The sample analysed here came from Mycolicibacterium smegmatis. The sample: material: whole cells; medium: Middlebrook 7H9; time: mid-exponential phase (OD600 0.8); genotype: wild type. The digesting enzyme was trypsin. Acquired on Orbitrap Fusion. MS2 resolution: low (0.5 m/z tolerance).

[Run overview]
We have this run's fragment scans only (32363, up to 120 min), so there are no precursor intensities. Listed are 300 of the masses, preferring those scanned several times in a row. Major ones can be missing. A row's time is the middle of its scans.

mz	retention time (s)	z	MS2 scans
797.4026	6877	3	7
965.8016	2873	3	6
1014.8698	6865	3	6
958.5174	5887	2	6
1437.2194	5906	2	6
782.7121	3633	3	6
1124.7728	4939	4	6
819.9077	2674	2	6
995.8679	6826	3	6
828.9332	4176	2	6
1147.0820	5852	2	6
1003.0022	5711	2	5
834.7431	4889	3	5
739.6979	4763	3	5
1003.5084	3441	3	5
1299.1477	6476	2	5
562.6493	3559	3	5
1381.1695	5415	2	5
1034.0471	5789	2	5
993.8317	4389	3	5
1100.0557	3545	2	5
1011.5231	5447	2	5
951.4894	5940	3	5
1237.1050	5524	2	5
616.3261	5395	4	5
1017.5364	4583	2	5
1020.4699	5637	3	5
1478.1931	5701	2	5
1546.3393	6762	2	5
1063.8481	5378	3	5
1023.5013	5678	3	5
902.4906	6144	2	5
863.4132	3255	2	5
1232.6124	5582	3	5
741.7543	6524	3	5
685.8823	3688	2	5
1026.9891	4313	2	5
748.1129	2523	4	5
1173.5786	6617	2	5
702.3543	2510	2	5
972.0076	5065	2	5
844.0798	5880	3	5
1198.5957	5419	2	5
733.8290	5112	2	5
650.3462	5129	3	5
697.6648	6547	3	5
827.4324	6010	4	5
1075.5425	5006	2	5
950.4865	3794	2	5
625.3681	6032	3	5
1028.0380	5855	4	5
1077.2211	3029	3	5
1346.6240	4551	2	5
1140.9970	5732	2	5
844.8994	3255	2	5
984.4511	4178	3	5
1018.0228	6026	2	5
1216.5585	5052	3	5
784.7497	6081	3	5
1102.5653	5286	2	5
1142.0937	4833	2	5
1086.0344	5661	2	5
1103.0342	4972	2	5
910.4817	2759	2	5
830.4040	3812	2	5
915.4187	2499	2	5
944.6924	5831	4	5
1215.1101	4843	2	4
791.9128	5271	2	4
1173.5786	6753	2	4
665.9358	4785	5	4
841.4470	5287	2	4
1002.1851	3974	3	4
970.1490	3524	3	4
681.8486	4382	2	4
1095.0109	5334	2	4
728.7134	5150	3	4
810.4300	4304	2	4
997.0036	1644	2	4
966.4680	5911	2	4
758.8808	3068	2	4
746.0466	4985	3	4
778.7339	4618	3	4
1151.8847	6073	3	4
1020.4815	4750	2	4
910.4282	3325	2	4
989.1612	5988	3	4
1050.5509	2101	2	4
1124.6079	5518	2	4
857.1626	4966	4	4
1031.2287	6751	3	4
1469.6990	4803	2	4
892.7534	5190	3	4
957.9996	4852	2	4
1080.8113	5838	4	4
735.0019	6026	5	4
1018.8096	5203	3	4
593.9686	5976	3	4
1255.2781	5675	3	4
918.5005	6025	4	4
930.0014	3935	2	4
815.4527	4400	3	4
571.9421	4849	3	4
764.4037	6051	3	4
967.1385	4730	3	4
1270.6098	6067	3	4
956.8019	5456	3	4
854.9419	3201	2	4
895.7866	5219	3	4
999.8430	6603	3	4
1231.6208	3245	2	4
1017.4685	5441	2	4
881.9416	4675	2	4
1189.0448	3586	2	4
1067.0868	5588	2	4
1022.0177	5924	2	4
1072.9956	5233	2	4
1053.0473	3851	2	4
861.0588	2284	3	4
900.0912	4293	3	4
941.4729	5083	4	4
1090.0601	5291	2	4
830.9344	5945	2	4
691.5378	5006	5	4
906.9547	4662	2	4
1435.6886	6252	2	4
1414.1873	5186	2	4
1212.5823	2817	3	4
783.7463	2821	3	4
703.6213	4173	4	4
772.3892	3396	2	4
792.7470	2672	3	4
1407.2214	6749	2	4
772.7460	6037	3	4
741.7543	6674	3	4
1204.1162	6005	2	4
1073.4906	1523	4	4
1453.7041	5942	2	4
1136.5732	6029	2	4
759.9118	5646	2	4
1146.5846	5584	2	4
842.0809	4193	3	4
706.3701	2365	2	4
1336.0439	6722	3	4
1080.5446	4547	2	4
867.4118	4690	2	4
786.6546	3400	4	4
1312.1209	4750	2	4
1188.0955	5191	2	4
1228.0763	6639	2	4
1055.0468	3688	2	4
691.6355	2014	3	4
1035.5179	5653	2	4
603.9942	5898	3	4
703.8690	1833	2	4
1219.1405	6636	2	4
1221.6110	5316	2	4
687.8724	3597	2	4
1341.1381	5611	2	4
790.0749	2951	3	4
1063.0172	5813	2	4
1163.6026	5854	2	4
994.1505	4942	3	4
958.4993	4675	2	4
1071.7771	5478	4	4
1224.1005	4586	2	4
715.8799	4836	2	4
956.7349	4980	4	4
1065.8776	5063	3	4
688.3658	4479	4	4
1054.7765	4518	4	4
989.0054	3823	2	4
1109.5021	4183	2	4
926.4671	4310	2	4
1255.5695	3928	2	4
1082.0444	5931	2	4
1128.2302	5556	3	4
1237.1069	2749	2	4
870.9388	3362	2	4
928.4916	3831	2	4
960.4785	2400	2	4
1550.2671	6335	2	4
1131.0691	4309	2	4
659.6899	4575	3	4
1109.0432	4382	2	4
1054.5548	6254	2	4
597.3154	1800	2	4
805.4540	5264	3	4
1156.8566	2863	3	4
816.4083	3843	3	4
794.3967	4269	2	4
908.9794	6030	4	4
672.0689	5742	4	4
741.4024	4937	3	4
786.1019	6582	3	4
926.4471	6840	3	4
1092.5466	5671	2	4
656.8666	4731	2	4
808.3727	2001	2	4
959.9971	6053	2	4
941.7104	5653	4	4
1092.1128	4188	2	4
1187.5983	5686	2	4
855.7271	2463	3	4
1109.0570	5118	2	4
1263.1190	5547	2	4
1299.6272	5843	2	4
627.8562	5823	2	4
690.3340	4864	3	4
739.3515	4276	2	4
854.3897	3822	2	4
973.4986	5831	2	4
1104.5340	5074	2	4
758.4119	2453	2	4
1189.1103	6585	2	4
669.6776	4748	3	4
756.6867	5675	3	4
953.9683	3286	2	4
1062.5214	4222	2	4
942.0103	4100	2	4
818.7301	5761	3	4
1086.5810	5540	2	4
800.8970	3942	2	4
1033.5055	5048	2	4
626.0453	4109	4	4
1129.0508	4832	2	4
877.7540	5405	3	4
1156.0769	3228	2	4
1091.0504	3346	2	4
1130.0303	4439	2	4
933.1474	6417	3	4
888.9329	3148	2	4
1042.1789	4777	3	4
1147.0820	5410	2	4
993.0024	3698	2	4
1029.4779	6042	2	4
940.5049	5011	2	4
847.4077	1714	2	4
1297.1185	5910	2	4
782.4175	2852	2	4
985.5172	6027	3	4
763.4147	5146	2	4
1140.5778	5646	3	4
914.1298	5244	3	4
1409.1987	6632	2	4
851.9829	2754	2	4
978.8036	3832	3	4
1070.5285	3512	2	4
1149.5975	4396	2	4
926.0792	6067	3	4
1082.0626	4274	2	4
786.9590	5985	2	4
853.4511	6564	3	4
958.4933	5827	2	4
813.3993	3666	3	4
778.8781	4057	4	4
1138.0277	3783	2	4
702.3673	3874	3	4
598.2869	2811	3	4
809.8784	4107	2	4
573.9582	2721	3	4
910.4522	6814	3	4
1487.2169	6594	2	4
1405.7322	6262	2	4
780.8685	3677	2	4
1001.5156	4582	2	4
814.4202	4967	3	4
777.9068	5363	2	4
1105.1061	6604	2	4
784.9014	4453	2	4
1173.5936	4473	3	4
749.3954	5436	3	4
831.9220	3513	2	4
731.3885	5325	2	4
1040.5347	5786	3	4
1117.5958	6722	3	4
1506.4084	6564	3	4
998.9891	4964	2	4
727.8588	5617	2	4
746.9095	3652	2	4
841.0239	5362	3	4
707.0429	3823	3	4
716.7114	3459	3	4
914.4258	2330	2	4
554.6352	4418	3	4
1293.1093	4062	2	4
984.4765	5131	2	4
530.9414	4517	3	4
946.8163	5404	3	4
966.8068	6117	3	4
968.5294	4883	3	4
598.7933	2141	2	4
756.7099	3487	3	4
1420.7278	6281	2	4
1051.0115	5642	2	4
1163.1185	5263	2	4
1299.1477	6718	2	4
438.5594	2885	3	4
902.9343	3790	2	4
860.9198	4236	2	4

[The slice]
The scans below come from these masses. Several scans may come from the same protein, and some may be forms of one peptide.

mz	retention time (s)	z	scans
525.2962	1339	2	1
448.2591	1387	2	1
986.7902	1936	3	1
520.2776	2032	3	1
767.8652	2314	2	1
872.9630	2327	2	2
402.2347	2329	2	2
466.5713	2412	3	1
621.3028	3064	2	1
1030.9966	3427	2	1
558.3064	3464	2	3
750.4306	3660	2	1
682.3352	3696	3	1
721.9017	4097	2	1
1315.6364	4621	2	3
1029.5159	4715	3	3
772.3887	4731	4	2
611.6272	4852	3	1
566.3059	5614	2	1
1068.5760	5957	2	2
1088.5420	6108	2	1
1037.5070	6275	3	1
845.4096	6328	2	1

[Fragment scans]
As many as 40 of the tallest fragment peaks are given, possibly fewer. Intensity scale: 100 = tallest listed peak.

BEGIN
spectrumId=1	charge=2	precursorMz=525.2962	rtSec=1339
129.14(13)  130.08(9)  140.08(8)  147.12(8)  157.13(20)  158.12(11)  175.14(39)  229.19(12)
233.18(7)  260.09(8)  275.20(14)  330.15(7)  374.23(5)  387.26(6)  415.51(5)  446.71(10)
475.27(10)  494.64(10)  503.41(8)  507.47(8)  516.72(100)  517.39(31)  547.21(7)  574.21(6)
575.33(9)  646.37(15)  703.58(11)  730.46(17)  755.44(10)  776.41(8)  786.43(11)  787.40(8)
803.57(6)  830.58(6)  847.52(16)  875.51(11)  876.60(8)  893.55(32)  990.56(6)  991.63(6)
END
Matched peaks:
- 129.14: a1+
- 157.13: y1-H2O+
- 175.14: y1+
- 229.19: y2-NH3+ or y5-H2O++
- 330.15: y3-NH3+
- 387.26: y4-NH3+
- 475.27: y5+
- 516.72: precursor-H2O++
- 574.21: y6+
- 575.33: b5+
- 646.37: b6+
- 730.46: y8+
- 786.43: b8-H2O+
- 847.52: a9+
- 875.51: b9+
- 893.55: y9+
Suggested sequence: RYGVVAGTAR (near certain, 99%)

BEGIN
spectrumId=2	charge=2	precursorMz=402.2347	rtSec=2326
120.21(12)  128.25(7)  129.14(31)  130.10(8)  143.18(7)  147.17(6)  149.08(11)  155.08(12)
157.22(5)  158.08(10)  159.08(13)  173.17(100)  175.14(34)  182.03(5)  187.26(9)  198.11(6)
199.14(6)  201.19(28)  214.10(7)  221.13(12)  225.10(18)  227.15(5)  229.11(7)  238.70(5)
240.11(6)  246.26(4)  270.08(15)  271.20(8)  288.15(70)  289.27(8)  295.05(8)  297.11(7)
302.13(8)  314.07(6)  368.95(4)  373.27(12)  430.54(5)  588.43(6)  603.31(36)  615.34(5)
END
Matched peaks:
- 158.08: y1-NH3+
- 173.17: a2+
- 175.14: y1+
- 201.19: b2+
- 270.08: b3-H2O+
- 288.15: y2+ or b3+
- 302.13: y5++
- 373.27: a4+
- 603.31: y5+
Suggested sequence: TVSIDLR (very likely, 85%)

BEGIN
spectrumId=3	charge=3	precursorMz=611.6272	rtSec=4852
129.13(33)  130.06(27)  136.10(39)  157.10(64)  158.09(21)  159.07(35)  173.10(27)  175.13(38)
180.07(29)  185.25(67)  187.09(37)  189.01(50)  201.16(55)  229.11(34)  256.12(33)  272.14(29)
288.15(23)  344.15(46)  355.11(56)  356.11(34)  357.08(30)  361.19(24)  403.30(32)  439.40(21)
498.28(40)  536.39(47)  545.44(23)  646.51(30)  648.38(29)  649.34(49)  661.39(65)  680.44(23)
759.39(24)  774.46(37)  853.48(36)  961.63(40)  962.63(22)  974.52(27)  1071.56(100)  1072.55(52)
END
Matched peaks:
- 136.10: immonium Y
- 157.10: y1-H2O+
- 175.13: y1+
- 189.01: b2+
- 288.15: b3+
- 361.19: y3+
- 403.30: b4+
- 498.28: y4+
- 536.39: y9++
- 661.39: y5+
- 774.46: y6+
- 974.52: y8+
- 1071.56: y9+
- 1072.55: y9+ 13C
Suggested sequence: MGVDIDMPSLIYHGER (near certain, 99%)

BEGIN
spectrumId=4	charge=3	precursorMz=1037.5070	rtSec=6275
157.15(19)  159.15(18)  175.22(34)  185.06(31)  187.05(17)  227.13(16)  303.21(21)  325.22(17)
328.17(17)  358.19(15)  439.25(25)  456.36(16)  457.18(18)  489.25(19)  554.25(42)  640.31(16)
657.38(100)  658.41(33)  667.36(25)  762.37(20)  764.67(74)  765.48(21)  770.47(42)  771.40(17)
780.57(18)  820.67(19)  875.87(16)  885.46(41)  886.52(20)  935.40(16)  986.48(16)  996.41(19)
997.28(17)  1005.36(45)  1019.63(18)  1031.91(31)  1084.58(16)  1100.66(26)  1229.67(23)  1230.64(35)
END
Matched peaks:
- 157.15: y1-H2O+
- 159.15: immonium W
- 175.22: y1+
- 187.05: a2+
- 303.21: y2+
- 328.17: b3+
- 489.25: y3+
- 640.31: y5-NH3+
- 657.38: y5+
- 658.41: y5+ 13C
- 770.47: y6+
- 771.40: y6+ 13C
- 875.87: b17-H2O++
- 885.46: y7+
- 886.52: y7+ 13C
- 986.48: y8+
- 1005.36: y17++
- 1031.91: precursor-H2O+++
- 1084.58: b11-H2O+
- 1100.66: y9+
- 1229.67: y10+
Suggested sequence: VDIAFNNAGISPPEDDLIENTDLPAWQR (very likely, 90%)

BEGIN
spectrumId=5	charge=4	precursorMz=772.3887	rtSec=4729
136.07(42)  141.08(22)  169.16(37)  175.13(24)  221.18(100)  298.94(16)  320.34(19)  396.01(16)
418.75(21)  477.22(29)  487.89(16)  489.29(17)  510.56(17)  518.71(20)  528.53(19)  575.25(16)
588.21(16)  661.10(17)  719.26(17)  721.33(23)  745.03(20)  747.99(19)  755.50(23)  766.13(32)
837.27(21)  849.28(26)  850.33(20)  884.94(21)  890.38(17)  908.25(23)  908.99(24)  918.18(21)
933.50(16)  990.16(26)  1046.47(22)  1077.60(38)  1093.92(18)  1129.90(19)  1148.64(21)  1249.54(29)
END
Matched peaks:
- 136.07: immonium Y
- 175.13: y1+
- 221.18: b2+
- 320.34: b3+
- 418.75: y7++
- 575.25: y5-NH3+ or y11++
- 721.33: y6+
- 908.25: y17++
- 933.50: y8+
- 1077.60: y10+ or b22++
- 1093.92: y20++
- 1148.64: y11+
- 1249.54: y12+
Suggested sequence: YGVPALGTAAHAYTLLHTTASGPDEQAAFR (very likely, 90%)

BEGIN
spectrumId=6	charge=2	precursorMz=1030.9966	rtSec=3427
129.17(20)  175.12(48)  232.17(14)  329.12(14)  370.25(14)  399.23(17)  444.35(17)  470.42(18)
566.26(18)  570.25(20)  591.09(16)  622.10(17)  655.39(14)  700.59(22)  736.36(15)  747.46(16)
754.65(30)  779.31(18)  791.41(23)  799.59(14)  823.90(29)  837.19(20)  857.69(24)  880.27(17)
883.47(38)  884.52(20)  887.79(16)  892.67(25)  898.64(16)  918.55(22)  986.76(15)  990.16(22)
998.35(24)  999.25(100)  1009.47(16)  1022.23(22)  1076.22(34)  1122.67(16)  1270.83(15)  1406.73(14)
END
Matched peaks:
- 175.12: y1+
- 566.26: y4+
- 655.39: b5+
- 837.19: y14++
- 883.47: y7+
- 884.52: y7+ 13C
- 998.35: y8+
- 1022.23: precursor-H2O++
- 1406.73: y12+
Suggested sequence: M[+15.9949]LQHETGHLDGFLYLDR (very likely, 90%)

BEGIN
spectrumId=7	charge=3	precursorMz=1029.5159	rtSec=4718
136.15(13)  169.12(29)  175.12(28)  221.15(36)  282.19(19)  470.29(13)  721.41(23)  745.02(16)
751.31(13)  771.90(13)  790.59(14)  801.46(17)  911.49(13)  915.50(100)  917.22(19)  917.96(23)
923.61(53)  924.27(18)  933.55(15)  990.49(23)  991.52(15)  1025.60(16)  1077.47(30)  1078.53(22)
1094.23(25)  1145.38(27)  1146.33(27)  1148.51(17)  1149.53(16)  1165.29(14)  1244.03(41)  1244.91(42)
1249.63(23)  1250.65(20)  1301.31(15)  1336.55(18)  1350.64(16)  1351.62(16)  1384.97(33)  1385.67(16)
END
Same neutral mass as scan 5, at another charge and at about the same time. The peaks in common include scan 5's b2+, y1+, y6+, y8+, y11+ and y12+.
Matched peaks:
- 136.15: immonium Y
- 175.12: y1+
- 221.15: b2+
- 470.29: b5-H2O+
- 721.41: y6+
- 751.31: b23+++
- 915.50: y8-H2O+
- 923.61: y27+++
- 933.55: y8+
- 990.49: y9+
- 991.52: y9+ 13C
- 1077.47: y10+
- 1078.53: y10+ 13C
- 1148.51: y11+
- 1244.03: y24++
- 1249.63: y12+
- 1250.65: y12+ 13C
- 1350.64: y13+
- 1351.62: y13+ 13C
Suggested sequence: YGVPALGTAAHAYTLLHTTASGPDEQAAFR (very likely, 90%)

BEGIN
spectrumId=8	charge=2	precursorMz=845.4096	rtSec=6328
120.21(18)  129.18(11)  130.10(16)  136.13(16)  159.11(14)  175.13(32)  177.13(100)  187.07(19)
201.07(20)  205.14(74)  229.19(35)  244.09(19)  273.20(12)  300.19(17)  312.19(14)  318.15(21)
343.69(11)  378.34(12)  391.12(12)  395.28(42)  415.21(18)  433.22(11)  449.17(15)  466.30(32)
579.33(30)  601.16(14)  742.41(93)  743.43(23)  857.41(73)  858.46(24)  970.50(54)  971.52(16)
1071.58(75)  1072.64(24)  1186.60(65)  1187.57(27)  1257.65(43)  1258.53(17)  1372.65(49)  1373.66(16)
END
Matched peaks:
- 120.21: immonium F
- 136.13: immonium Y
- 175.13: y1+
- 177.13: a2+
- 187.07: b2-H2O+
- 205.14: b2+
- 300.19: b3-H2O+
- 318.15: b3+
- 395.28: y3+
- 415.21: b4-H2O+
- 433.22: b4+
- 449.17: y4-NH3+
- 466.30: y4+
- 579.33: y5+
- 601.16: b6-H2O+
- 742.41: y6+
- 857.41: y7+
- 858.46: y7+ 13C
- 970.50: y8+
- 971.52: y8+ 13C
- 1071.58: y9+
- 1072.64: y9+ 13C
- 1186.60: y10+
- 1187.57: y10+ 13C
- 1257.65: y11+
- 1258.53: y11+ 13C
- 1372.65: y12+
- 1373.66: y12+ 13C
Suggested sequence: GFLDADTLDYLAGYR (near certain, 99%)

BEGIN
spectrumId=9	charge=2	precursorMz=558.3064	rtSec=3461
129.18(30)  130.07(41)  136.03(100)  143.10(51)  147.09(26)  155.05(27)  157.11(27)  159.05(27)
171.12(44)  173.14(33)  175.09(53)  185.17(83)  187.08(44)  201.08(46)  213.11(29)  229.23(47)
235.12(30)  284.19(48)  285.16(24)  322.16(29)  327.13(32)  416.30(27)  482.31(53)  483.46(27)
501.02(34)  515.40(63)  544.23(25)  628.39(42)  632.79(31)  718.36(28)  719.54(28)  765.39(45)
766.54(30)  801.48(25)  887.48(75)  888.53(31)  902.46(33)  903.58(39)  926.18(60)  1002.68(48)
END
Matched peaks:
- 157.11: y1-H2O+
- 175.09: y1+
- 201.08: a2+
- 229.23: b2+
- 515.40: y5+
- 628.39: y6+
- 887.48: y9+
- 888.53: y9+ 13C
- 1002.68: y10+
Suggested sequence: IDSGDLGVLAR (near certain, 99%)

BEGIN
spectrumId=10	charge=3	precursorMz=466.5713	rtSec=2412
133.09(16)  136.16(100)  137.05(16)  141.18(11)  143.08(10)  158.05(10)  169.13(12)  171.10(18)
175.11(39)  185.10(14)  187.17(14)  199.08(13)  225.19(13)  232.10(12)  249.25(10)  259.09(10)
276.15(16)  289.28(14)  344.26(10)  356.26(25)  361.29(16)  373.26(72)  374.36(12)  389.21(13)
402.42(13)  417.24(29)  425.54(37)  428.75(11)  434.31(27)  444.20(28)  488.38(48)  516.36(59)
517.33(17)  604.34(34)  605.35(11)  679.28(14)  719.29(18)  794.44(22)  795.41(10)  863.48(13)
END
Matched peaks:
- 136.16: immonium Y
- 158.05: y1-NH3+
- 175.11: y1+
- 187.17: y3++
- 276.15: y2+
- 373.26: y3+
- 374.36: y3+ 13C
- 417.24: b3+
- 444.20: y4+
- 516.36: b4+
- 517.33: b4+ 13C
- 604.34: y5+
- 605.35: y5+ 13C
- 679.28: b5+
- 719.29: y6+
- 794.44: b6+
- 795.41: b6+ 13C
Suggested sequence: RLFVYDC[+57.0215]APTR (near certain, 99%)

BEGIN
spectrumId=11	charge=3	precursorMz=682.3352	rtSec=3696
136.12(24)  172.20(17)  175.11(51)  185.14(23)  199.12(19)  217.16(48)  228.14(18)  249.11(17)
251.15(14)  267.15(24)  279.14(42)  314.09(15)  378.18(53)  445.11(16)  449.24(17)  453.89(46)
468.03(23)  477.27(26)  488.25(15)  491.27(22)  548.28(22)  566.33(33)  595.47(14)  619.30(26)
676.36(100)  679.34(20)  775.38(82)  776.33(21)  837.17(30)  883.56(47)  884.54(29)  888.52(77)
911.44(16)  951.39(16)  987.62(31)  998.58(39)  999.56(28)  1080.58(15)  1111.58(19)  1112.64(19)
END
Against scan 6, the neutral mass is about 15.99 Da lighter. Shared peaks include scan 6's y1+, y4+, y7+, y8+ and y14++.
Matched peaks:
- 136.12: immonium Y
- 175.11: y1+
- 217.16: a2+
- 468.03: b8++
- 548.28: y4-H2O+ or b14+++
- 566.33: y4+
- 676.36: precursor-H2O+++
- 679.34: y5+
- 837.17: y14++
- 883.56: y7+
- 884.54: y7+ 13C
- 998.58: y8+
- 999.56: y8+ 13C
- 1111.58: y9+
Suggested sequence: MLQHETGHLDGFLYLDR (very likely, 90%)

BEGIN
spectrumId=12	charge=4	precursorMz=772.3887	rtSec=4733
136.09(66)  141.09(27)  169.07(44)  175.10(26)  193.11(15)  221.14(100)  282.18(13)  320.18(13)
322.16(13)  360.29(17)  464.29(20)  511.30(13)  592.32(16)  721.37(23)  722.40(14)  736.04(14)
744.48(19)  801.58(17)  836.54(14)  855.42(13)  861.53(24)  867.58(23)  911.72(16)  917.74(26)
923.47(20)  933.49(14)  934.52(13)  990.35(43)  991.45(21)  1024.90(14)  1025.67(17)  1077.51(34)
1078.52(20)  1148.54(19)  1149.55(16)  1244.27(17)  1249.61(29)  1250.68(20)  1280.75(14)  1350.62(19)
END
Same precursor as scan 5 and at about the same time. Shared peaks include that scan's b2+, b3+, y1+, y6+, y8+, y11+ and y12+.
Matched peaks:
- 136.09: immonium Y
- 175.10: y1+
- 193.11: a2+
- 221.14: b2+
- 320.18: b3+
- 322.16: y2+
- 464.29: y4+
- 592.32: y5+
- 721.37: y6+
- 836.54: y7+
- 923.47: y27+++
- 933.49: y8+
- 990.35: y9+
- 991.45: y9+ 13C
- 1024.90: y19++
- 1077.51: y10+
- 1078.52: y10+ 13C
- 1148.54: y11+
- 1149.55: y11+ 13C
- 1249.61: y12+
- 1250.68: y12+ 13C
- 1350.62: y13+
Suggested sequence: YGVPALGTAAHAYTLLHTTASGPDEQAAFR (near certain, 99%)

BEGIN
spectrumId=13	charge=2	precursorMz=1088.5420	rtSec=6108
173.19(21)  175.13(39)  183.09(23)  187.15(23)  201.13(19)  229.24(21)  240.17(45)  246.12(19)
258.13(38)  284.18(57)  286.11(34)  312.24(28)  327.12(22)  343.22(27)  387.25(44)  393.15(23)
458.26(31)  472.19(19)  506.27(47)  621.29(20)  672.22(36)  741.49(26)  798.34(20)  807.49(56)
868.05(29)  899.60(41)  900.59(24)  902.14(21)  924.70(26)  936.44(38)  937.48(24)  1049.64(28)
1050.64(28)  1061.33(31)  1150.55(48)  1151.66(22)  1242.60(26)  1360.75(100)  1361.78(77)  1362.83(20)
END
Matched peaks:
- 173.19: a2+
- 175.13: y1+
- 183.09: b2-H2O+
- 201.13: b2+
- 240.17: b3-H2O+
- 246.12: y2+
- 258.13: b3+
- 343.22: a4+
- 393.15: y3+
- 458.26: a5+
- 506.27: y4+
- 621.29: y5+
- 672.22: b7+
- 798.34: b9-H2O+
- 807.49: y7+
- 936.44: y8+
- 937.48: y8+ 13C
- 1049.64: y9+
- 1150.55: y10+
- 1151.66: y10+ 13C
- 1360.75: y12+
- 1361.78: y12+ 13C
Suggested sequence: VTGLDADGSPITLEGEDLFAR (near certain, 99%)

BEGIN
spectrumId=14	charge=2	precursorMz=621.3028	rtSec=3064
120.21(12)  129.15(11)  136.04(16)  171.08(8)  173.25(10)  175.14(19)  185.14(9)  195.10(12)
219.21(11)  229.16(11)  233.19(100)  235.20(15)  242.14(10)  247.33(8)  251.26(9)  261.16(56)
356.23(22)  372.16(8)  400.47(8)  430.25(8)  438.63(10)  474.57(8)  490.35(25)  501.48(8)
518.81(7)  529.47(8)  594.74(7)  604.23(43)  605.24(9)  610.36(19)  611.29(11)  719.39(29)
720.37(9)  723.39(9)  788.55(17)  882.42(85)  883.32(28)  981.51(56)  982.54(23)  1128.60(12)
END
Compared with scan 10, the neutral mass is about 156.10 Da lighter. Shared peaks include scan 10's y1+, y5+ and y6+. Shifted by that mass: scan 10's b3+ to 261.16 (b2+ here).
Matched peaks:
- 120.21: immonium F
- 136.04: immonium Y
- 175.14: y1+
- 233.19: a2+
- 261.16: b2+
- 356.23: y3-NH3+
- 604.23: y5+
- 605.24: y5+ 13C
- 610.36: a5+
- 719.39: y6+
- 720.37: y6+ 13C
- 882.42: y7+
- 883.32: y7+ 13C
- 981.51: y8+
- 982.54: y8+ 13C
- 1128.60: y9+
Suggested sequence: LFVYDC[+57.0215]APTR (near certain, 99%)

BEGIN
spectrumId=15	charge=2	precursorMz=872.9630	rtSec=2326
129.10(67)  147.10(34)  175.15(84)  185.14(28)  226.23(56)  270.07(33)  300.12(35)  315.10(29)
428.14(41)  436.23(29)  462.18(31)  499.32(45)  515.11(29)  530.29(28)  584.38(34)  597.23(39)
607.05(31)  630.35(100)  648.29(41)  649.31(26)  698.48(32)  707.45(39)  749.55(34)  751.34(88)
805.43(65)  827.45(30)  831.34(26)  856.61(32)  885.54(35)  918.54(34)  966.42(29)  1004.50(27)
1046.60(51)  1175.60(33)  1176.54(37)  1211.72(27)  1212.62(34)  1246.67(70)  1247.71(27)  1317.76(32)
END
Matched peaks:
- 175.15: y1+
- 226.23: b2-H2O+
- 428.14: b4+
- 499.32: b5+
- 751.34: y15++
- 805.43: y8+
- 827.45: b8+
- 918.54: y9+
- 1046.60: y10+
- 1175.60: y11+
- 1246.67: y12+
- 1247.71: y12+ 13C
- 1317.76: y13+
Suggested sequence: KDLAAAEQISASAVSQR (near certain, 99%)

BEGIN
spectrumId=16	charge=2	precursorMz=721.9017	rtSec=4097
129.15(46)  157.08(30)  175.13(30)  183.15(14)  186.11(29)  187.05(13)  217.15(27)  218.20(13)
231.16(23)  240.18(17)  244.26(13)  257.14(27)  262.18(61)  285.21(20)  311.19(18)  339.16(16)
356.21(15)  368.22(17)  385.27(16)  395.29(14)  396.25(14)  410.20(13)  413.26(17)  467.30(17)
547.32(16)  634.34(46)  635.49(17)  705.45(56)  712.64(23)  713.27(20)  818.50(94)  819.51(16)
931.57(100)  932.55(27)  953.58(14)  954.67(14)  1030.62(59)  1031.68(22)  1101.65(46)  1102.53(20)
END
Matched peaks:
- 129.15: a2+
- 157.08: b2+
- 175.13: y1+
- 186.11: a3+
- 244.26: y2-H2O+
- 262.18: y2+
- 385.27: a5+
- 395.29: b5-H2O+
- 413.26: b5+
- 547.32: y5+
- 634.34: y6+
- 635.49: y6+ 13C
- 705.45: y7+
- 818.50: y8+
- 819.51: y8+ 13C
- 931.57: y9+
- 932.55: y9+ 13C
- 953.58: b11+
- 1030.62: y10+
- 1031.68: y10+ 13C
- 1101.65: y11+
- 1102.53: y11+ 13C
Suggested sequence: GVGQAVILASGLDSR (near certain, 99%)

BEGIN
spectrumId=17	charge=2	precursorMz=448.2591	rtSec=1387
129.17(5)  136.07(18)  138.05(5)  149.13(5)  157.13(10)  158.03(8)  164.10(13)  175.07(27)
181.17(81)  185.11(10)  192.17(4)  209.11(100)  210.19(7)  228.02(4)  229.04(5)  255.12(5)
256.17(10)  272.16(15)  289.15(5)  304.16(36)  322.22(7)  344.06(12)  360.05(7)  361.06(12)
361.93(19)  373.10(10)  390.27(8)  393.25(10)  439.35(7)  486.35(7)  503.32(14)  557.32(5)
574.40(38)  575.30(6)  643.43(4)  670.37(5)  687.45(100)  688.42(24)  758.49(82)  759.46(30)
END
Matched peaks:
- 157.13: y1-H2O+
- 175.07: y1+
- 181.17: a2+
- 209.11: b2+
- 272.16: y2-NH3+
- 289.15: y2+
- 304.16: b3-H2O+ or b6++
- 322.22: b3+
- 390.27: y3+
- 393.25: b4+
- 439.35: precursor-H2O++
- 486.35: y4-NH3+
- 503.32: y4+
- 557.32: y5-NH3+
- 574.40: y5+
- 575.30: y5+ 13C
- 670.37: y6-NH3+
- 687.45: y6+
- 688.42: y6+ 13C
- 758.49: y7+
- 759.46: y7+ 13C
Suggested sequence: HALALTNR (near certain, 99%)

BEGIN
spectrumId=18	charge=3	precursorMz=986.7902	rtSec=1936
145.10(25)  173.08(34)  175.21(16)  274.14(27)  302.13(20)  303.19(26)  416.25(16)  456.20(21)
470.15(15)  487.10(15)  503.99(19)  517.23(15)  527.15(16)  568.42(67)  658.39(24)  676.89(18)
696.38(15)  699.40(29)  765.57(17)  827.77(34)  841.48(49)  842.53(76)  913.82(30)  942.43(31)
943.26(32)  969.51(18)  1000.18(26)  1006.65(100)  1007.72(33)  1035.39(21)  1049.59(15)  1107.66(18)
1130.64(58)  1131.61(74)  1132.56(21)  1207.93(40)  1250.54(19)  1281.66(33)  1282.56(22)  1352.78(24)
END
Matched peaks:
- 145.10: a2+
- 173.08: b2+
- 175.21: y1+
- 303.19: y3+
- 456.20: b5-H2O+
- 503.99: y11++
- 517.23: a6+
- 527.15: b6-H2O+
- 568.42: y6+
- 676.89: y15++
- 696.38: y7+
- 827.77: y18++
- 913.82: y20++
- 942.43: y21++
- 1006.65: y11+
- 1007.72: y11+ 13C
- 1035.39: y23++
- 1107.66: y12+
- 1207.93: y26++
- 1281.66: y14+
- 1282.56: y14+ 13C
- 1352.78: y15+
Suggested sequence: TAADDASEEADGGDTVTASSTPAAAKPAPGAR (very likely, 90%)

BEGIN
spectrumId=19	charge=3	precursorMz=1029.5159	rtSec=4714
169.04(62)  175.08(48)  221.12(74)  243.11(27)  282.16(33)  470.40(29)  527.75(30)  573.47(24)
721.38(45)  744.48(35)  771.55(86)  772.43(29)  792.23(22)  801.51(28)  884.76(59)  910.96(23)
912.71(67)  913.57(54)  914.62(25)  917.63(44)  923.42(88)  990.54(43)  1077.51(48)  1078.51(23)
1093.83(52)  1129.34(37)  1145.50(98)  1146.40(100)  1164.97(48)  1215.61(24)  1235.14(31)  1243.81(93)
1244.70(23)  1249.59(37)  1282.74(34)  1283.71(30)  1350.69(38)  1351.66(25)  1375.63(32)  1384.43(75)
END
Same precursor as scan 7 and at about the same time. Recurring here: scan 7's y1+, y6+, y9+, y10+, y12+, y13+, y24++ and y27+++.
Matched peaks:
- 175.08: y1+
- 221.12: b2+
- 470.40: b5-H2O+
- 721.38: y6+
- 910.96: b18-H2O++ or b18-NH3++
- 923.42: y27+++
- 990.54: y9+
- 1077.51: y10+
- 1078.51: y10+ 13C
- 1093.83: y20++
- 1129.34: y21++
- 1164.97: y22++
- 1243.81: y24++
- 1249.59: y12+
- 1350.69: y13+
- 1351.66: y13+ 13C
- 1384.43: y27++
Suggested sequence: YGVPALGTAAHAYTLLHTTASGPDEQAAFR (very likely, 90%)

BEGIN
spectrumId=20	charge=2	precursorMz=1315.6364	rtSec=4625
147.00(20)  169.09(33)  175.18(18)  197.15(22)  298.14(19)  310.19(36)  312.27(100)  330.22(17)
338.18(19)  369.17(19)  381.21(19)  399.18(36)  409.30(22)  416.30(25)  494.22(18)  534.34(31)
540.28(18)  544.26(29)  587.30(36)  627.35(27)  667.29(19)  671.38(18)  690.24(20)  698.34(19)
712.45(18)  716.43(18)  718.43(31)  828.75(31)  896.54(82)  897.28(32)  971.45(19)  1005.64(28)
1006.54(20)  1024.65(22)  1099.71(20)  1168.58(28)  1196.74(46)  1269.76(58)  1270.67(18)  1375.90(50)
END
Matched peaks:
- 147.00: y1+
- 298.14: b3+
- 310.19: y2+
- 369.17: a4+
- 409.30: y3+
- 494.22: b5-H2O+
- 540.28: y4+
- 627.35: y5+
- 698.34: y6+
- 828.75: y17++
- 896.54: y8+
- 1024.65: y10+
- 1168.58: y12+
- 1269.76: y13+
- 1270.67: y13+ 13C
Suggested sequence: AEPVDSYGVGTSVVTGSGAPTASMVYK (very likely, 90%)

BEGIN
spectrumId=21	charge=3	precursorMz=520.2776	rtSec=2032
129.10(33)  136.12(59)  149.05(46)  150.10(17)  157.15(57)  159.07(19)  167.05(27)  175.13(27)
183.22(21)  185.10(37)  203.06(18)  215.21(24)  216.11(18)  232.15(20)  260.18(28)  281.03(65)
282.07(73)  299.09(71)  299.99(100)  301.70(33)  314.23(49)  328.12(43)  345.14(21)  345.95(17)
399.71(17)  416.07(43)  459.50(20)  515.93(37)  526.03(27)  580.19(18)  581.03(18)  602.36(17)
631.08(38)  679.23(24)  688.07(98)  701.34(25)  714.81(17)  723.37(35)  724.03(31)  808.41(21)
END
Matched peaks:
- 157.15: a2+ or y1-H2O+
- 167.05: b2-H2O+
- 175.13: y1+
- 185.10: b2+
- 299.09: b3+
- 301.70: y5++
- 399.71: y7-H2O++
- 459.50: y8++
- 515.93: y9++
- 580.19: y10++
- 602.36: y5+
- 631.08: y11++
- 688.07: y12++
- 723.37: y13++
Suggested sequence: IANTEITVDGDRVR (near certain, 99%)

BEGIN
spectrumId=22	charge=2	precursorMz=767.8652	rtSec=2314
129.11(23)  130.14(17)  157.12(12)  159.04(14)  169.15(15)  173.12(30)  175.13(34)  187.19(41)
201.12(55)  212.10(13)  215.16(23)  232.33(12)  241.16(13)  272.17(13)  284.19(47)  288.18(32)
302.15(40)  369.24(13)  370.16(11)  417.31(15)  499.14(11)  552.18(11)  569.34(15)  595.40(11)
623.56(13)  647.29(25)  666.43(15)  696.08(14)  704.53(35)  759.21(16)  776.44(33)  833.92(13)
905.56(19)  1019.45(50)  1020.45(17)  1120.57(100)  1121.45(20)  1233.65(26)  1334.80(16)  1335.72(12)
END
Matched peaks:
- 157.12: y1-H2O+
- 173.12: a2+
- 175.13: y1+
- 201.12: b2+
- 284.19: b3-H2O+
- 288.18: y2+
- 302.15: b3+
- 417.31: y3+
- 647.29: y5+
- 776.44: y6+
- 905.56: y7+
- 1019.45: y8+
- 1020.45: y8+ 13C
- 1120.57: y9+
- 1121.45: y9+ 13C
- 1233.65: y10+
- 1334.80: y11+
- 1335.72: y11+ 13C
Suggested sequence: AETLTNEETEELR (near certain, 99%)

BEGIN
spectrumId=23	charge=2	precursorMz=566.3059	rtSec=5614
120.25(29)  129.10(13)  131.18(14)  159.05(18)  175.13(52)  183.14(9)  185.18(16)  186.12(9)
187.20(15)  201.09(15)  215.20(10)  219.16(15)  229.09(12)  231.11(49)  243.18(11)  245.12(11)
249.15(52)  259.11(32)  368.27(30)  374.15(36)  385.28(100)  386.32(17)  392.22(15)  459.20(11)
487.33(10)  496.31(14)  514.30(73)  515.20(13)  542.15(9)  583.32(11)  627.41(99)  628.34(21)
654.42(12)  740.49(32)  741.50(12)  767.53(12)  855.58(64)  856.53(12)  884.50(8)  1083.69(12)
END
Matched peaks:
- 120.25: immonium F
- 175.13: y1+
- 249.15: a2+
- 259.11: b2-H2O+
- 368.27: y3-NH3+
- 374.15: b3-H2O+
- 385.28: y3+
- 386.32: y3+ 13C
- 392.22: b3+
- 487.33: b4-H2O+
- 496.31: y4-H2O+
- 514.30: y4+
- 515.20: y4+ 13C
- 627.41: y5+
- 628.34: y5+ 13C
- 740.49: y6+
- 741.50: y6+ 13C
- 855.58: y7+
- 856.53: y7+ 13C
Suggested sequence: EFDLLEPLR (near certain, 99%)

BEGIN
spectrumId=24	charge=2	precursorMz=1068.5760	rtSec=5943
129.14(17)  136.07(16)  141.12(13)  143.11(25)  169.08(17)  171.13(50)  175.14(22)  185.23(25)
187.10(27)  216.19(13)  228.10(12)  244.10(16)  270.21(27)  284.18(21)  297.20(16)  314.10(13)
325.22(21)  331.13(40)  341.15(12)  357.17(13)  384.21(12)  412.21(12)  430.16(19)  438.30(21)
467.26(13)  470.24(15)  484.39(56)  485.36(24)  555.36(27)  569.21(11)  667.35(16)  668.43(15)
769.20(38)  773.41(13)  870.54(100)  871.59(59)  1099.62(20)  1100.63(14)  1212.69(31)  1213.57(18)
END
Matched peaks:
- 143.11: a2+
- 171.13: b2+
- 175.14: y1+
- 270.21: b3+
- 357.17: b4+
- 467.26: b5-H2O+
- 484.39: y4+
- 555.36: y5+
- 769.20: y15++
- 773.41: y7+
- 870.54: y8+
- 871.59: y8+ 13C
- 1099.62: y10+
- 1100.63: y10+ 13C
- 1212.69: y11+
- 1213.57: y11+ 13C
Suggested sequence: AVVSQDPGGLINDPFAAPLVR (near certain, 99%)

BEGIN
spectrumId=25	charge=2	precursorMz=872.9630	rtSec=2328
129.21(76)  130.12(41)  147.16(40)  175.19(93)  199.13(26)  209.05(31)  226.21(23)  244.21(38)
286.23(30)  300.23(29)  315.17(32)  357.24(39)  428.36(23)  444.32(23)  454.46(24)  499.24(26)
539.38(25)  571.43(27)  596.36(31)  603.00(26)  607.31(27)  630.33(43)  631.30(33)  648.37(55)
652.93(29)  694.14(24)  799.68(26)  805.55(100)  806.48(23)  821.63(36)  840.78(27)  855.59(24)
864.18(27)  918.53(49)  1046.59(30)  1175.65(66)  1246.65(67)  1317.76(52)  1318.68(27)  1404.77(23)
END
The same precursor as scan 15 and at about the same time. The peaks in common include that scan's b5+, y1+, y8+, y9+, y10+, y11+, y12+ and y13+.
Matched peaks:
- 175.19: y1+
- 226.21: b2-H2O+
- 244.21: b2+
- 286.23: y2-NH3+
- 357.24: b3+
- 428.36: b4+
- 499.24: b5+
- 630.33: y6-NH3+
- 805.55: y8+
- 806.48: y8+ 13C
- 864.18: precursor-H2O++
- 918.53: y9+
- 1046.59: y10+
- 1175.65: y11+
- 1246.65: y12+
- 1317.76: y13+
- 1318.68: y13+ 13C
Suggested sequence: KDLAAAEQISASAVSQR (near certain, 99%)

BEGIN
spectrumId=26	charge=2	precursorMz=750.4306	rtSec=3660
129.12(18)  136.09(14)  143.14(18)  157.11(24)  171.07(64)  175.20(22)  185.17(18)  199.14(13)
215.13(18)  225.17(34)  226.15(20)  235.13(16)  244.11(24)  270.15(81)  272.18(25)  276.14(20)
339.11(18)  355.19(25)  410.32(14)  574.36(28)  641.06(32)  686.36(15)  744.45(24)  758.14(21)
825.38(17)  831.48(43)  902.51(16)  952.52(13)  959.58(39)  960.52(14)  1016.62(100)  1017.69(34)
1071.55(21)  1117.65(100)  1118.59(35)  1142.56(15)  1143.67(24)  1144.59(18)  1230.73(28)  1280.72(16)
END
Matched peaks:
- 143.14: a2+
- 157.11: y1-H2O+
- 171.07: b2+
- 175.20: y1+
- 215.13: y2-NH3+
- 270.15: b3+
- 574.36: y6+
- 744.45: y8+
- 831.48: y9+
- 902.51: y10+
- 959.58: y11+
- 960.52: y11+ 13C
- 1016.62: y12+
- 1017.69: y12+ 13C
- 1117.65: y13+
- 1118.59: y13+ 13C
- 1230.73: y14+
Suggested sequence: VAVITGGASGIGLATGR (near certain, 99%)

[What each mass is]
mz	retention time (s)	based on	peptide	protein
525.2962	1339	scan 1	RYGVVAGTAR	Nicotinate phosphoribosyltransferase (I7G6B0)
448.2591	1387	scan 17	HALALTNR	murB
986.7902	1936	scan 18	TAADDASEEADGGDTVTASSTPAAAKPAPGAR	secF
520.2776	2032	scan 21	IANTEITVDGDRVR	murB
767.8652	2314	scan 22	AETLTNEETEELR	secF
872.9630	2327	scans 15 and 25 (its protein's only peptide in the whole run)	KDLAAAEQISASAVSQR	RNA polymerase subunit sigma-70 (I7G9L6) (rests on one peptide)
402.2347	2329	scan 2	TVSIDLR	MSMEG_1479
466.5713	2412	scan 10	RLFVYDC[+57.0215]APTR	def
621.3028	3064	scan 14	LFVYDC[+57.0215]APTR	def
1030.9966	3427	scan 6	M[+15.9949]LQHETGHLDGFLYLDR	def
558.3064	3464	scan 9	IDSGDLGVLAR	Nicotinate phosphoribosyltransferase (I7G6B0)
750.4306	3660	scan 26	VAVITGGASGIGLATGR	Short chain dehydrogenase (A0QVJ7)
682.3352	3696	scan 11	MLQHETGHLDGFLYLDR	def
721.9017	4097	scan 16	GVGQAVILASGLDSR	MSMEG_1479
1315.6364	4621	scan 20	AEPVDSYGVGTSVVTGSGAPTASMVYK	Nicotinate phosphoribosyltransferase (I7G6B0)
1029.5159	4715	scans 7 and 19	YGVPALGTAAHAYTLLHTTASGPDEQAAFR	Nicotinate phosphoribosyltransferase (I7G6B0)
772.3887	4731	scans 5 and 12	YGVPALGTAAHAYTLLHTTASGPDEQAAFR	Nicotinate phosphoribosyltransferase (I7G6B0)
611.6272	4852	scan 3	MGVDIDMPSLIYHGER	MSMEG_1479
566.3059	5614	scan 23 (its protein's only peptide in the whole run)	EFDLLEPLR	pdxT (rests on one peptide)
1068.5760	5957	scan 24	AVVSQDPGGLINDPFAAPLVR	MSMEG_1479
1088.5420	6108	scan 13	VTGLDADGSPITLEGEDLFAR	def
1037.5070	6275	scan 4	VDIAFNNAGISPPEDDLIENTDLPAWQR	Short chain dehydrogenase (A0QVJ7)
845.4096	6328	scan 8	GFLDADTLDYLAGYR	Nicotinate phosphoribosyltransferase (I7G6B0)

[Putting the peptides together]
- Scans 1, 5, 7, 8, 9, 12, 19 and 20: 5 peptides of Nicotinate phosphoribosyltransferase (MSMEI_4784, I7G6B0). These scans cover residues 42-51, 71-85, 185-214, 253-263 and 295-321 of its 434 residues.
- Scans 2, 3, 16 and 24: 4 peptides of Putative S-adenosyl-L-methionine-dependent methyltransferase MSMEG_1479/MSMEI_1443 (MSMEG_1479, A0QSH3). These scans cover residues 27-47, 100-114, 155-161 and 238-253 of its 303 residues.
- Scans 4 and 26: 2 peptides of Short chain dehydrogenase (MSMEG_2598, A0QVJ7). These scans cover residues 11-27 and 82-109 of its 257 residues.
- Scans 6, 10, 11, 13 and 14: 4 peptides of Peptide deformylase (def, A0QQP8). These scans cover residues 62-72 and 124-161 of its 197 residues.
- Scans 17 and 21: 2 peptides of UDP-N-acetylenolpyruvoylglucosamine reductase (murB, A0QQZ3). These scans cover residues 78-91 and 315-322 of its 363 residues.
- Scans 18 and 22: 2 peptides of Protein-export membrane protein SecF (secF, I7G111). These scans cover residues 142-154 and 380-411 of its 431 residues.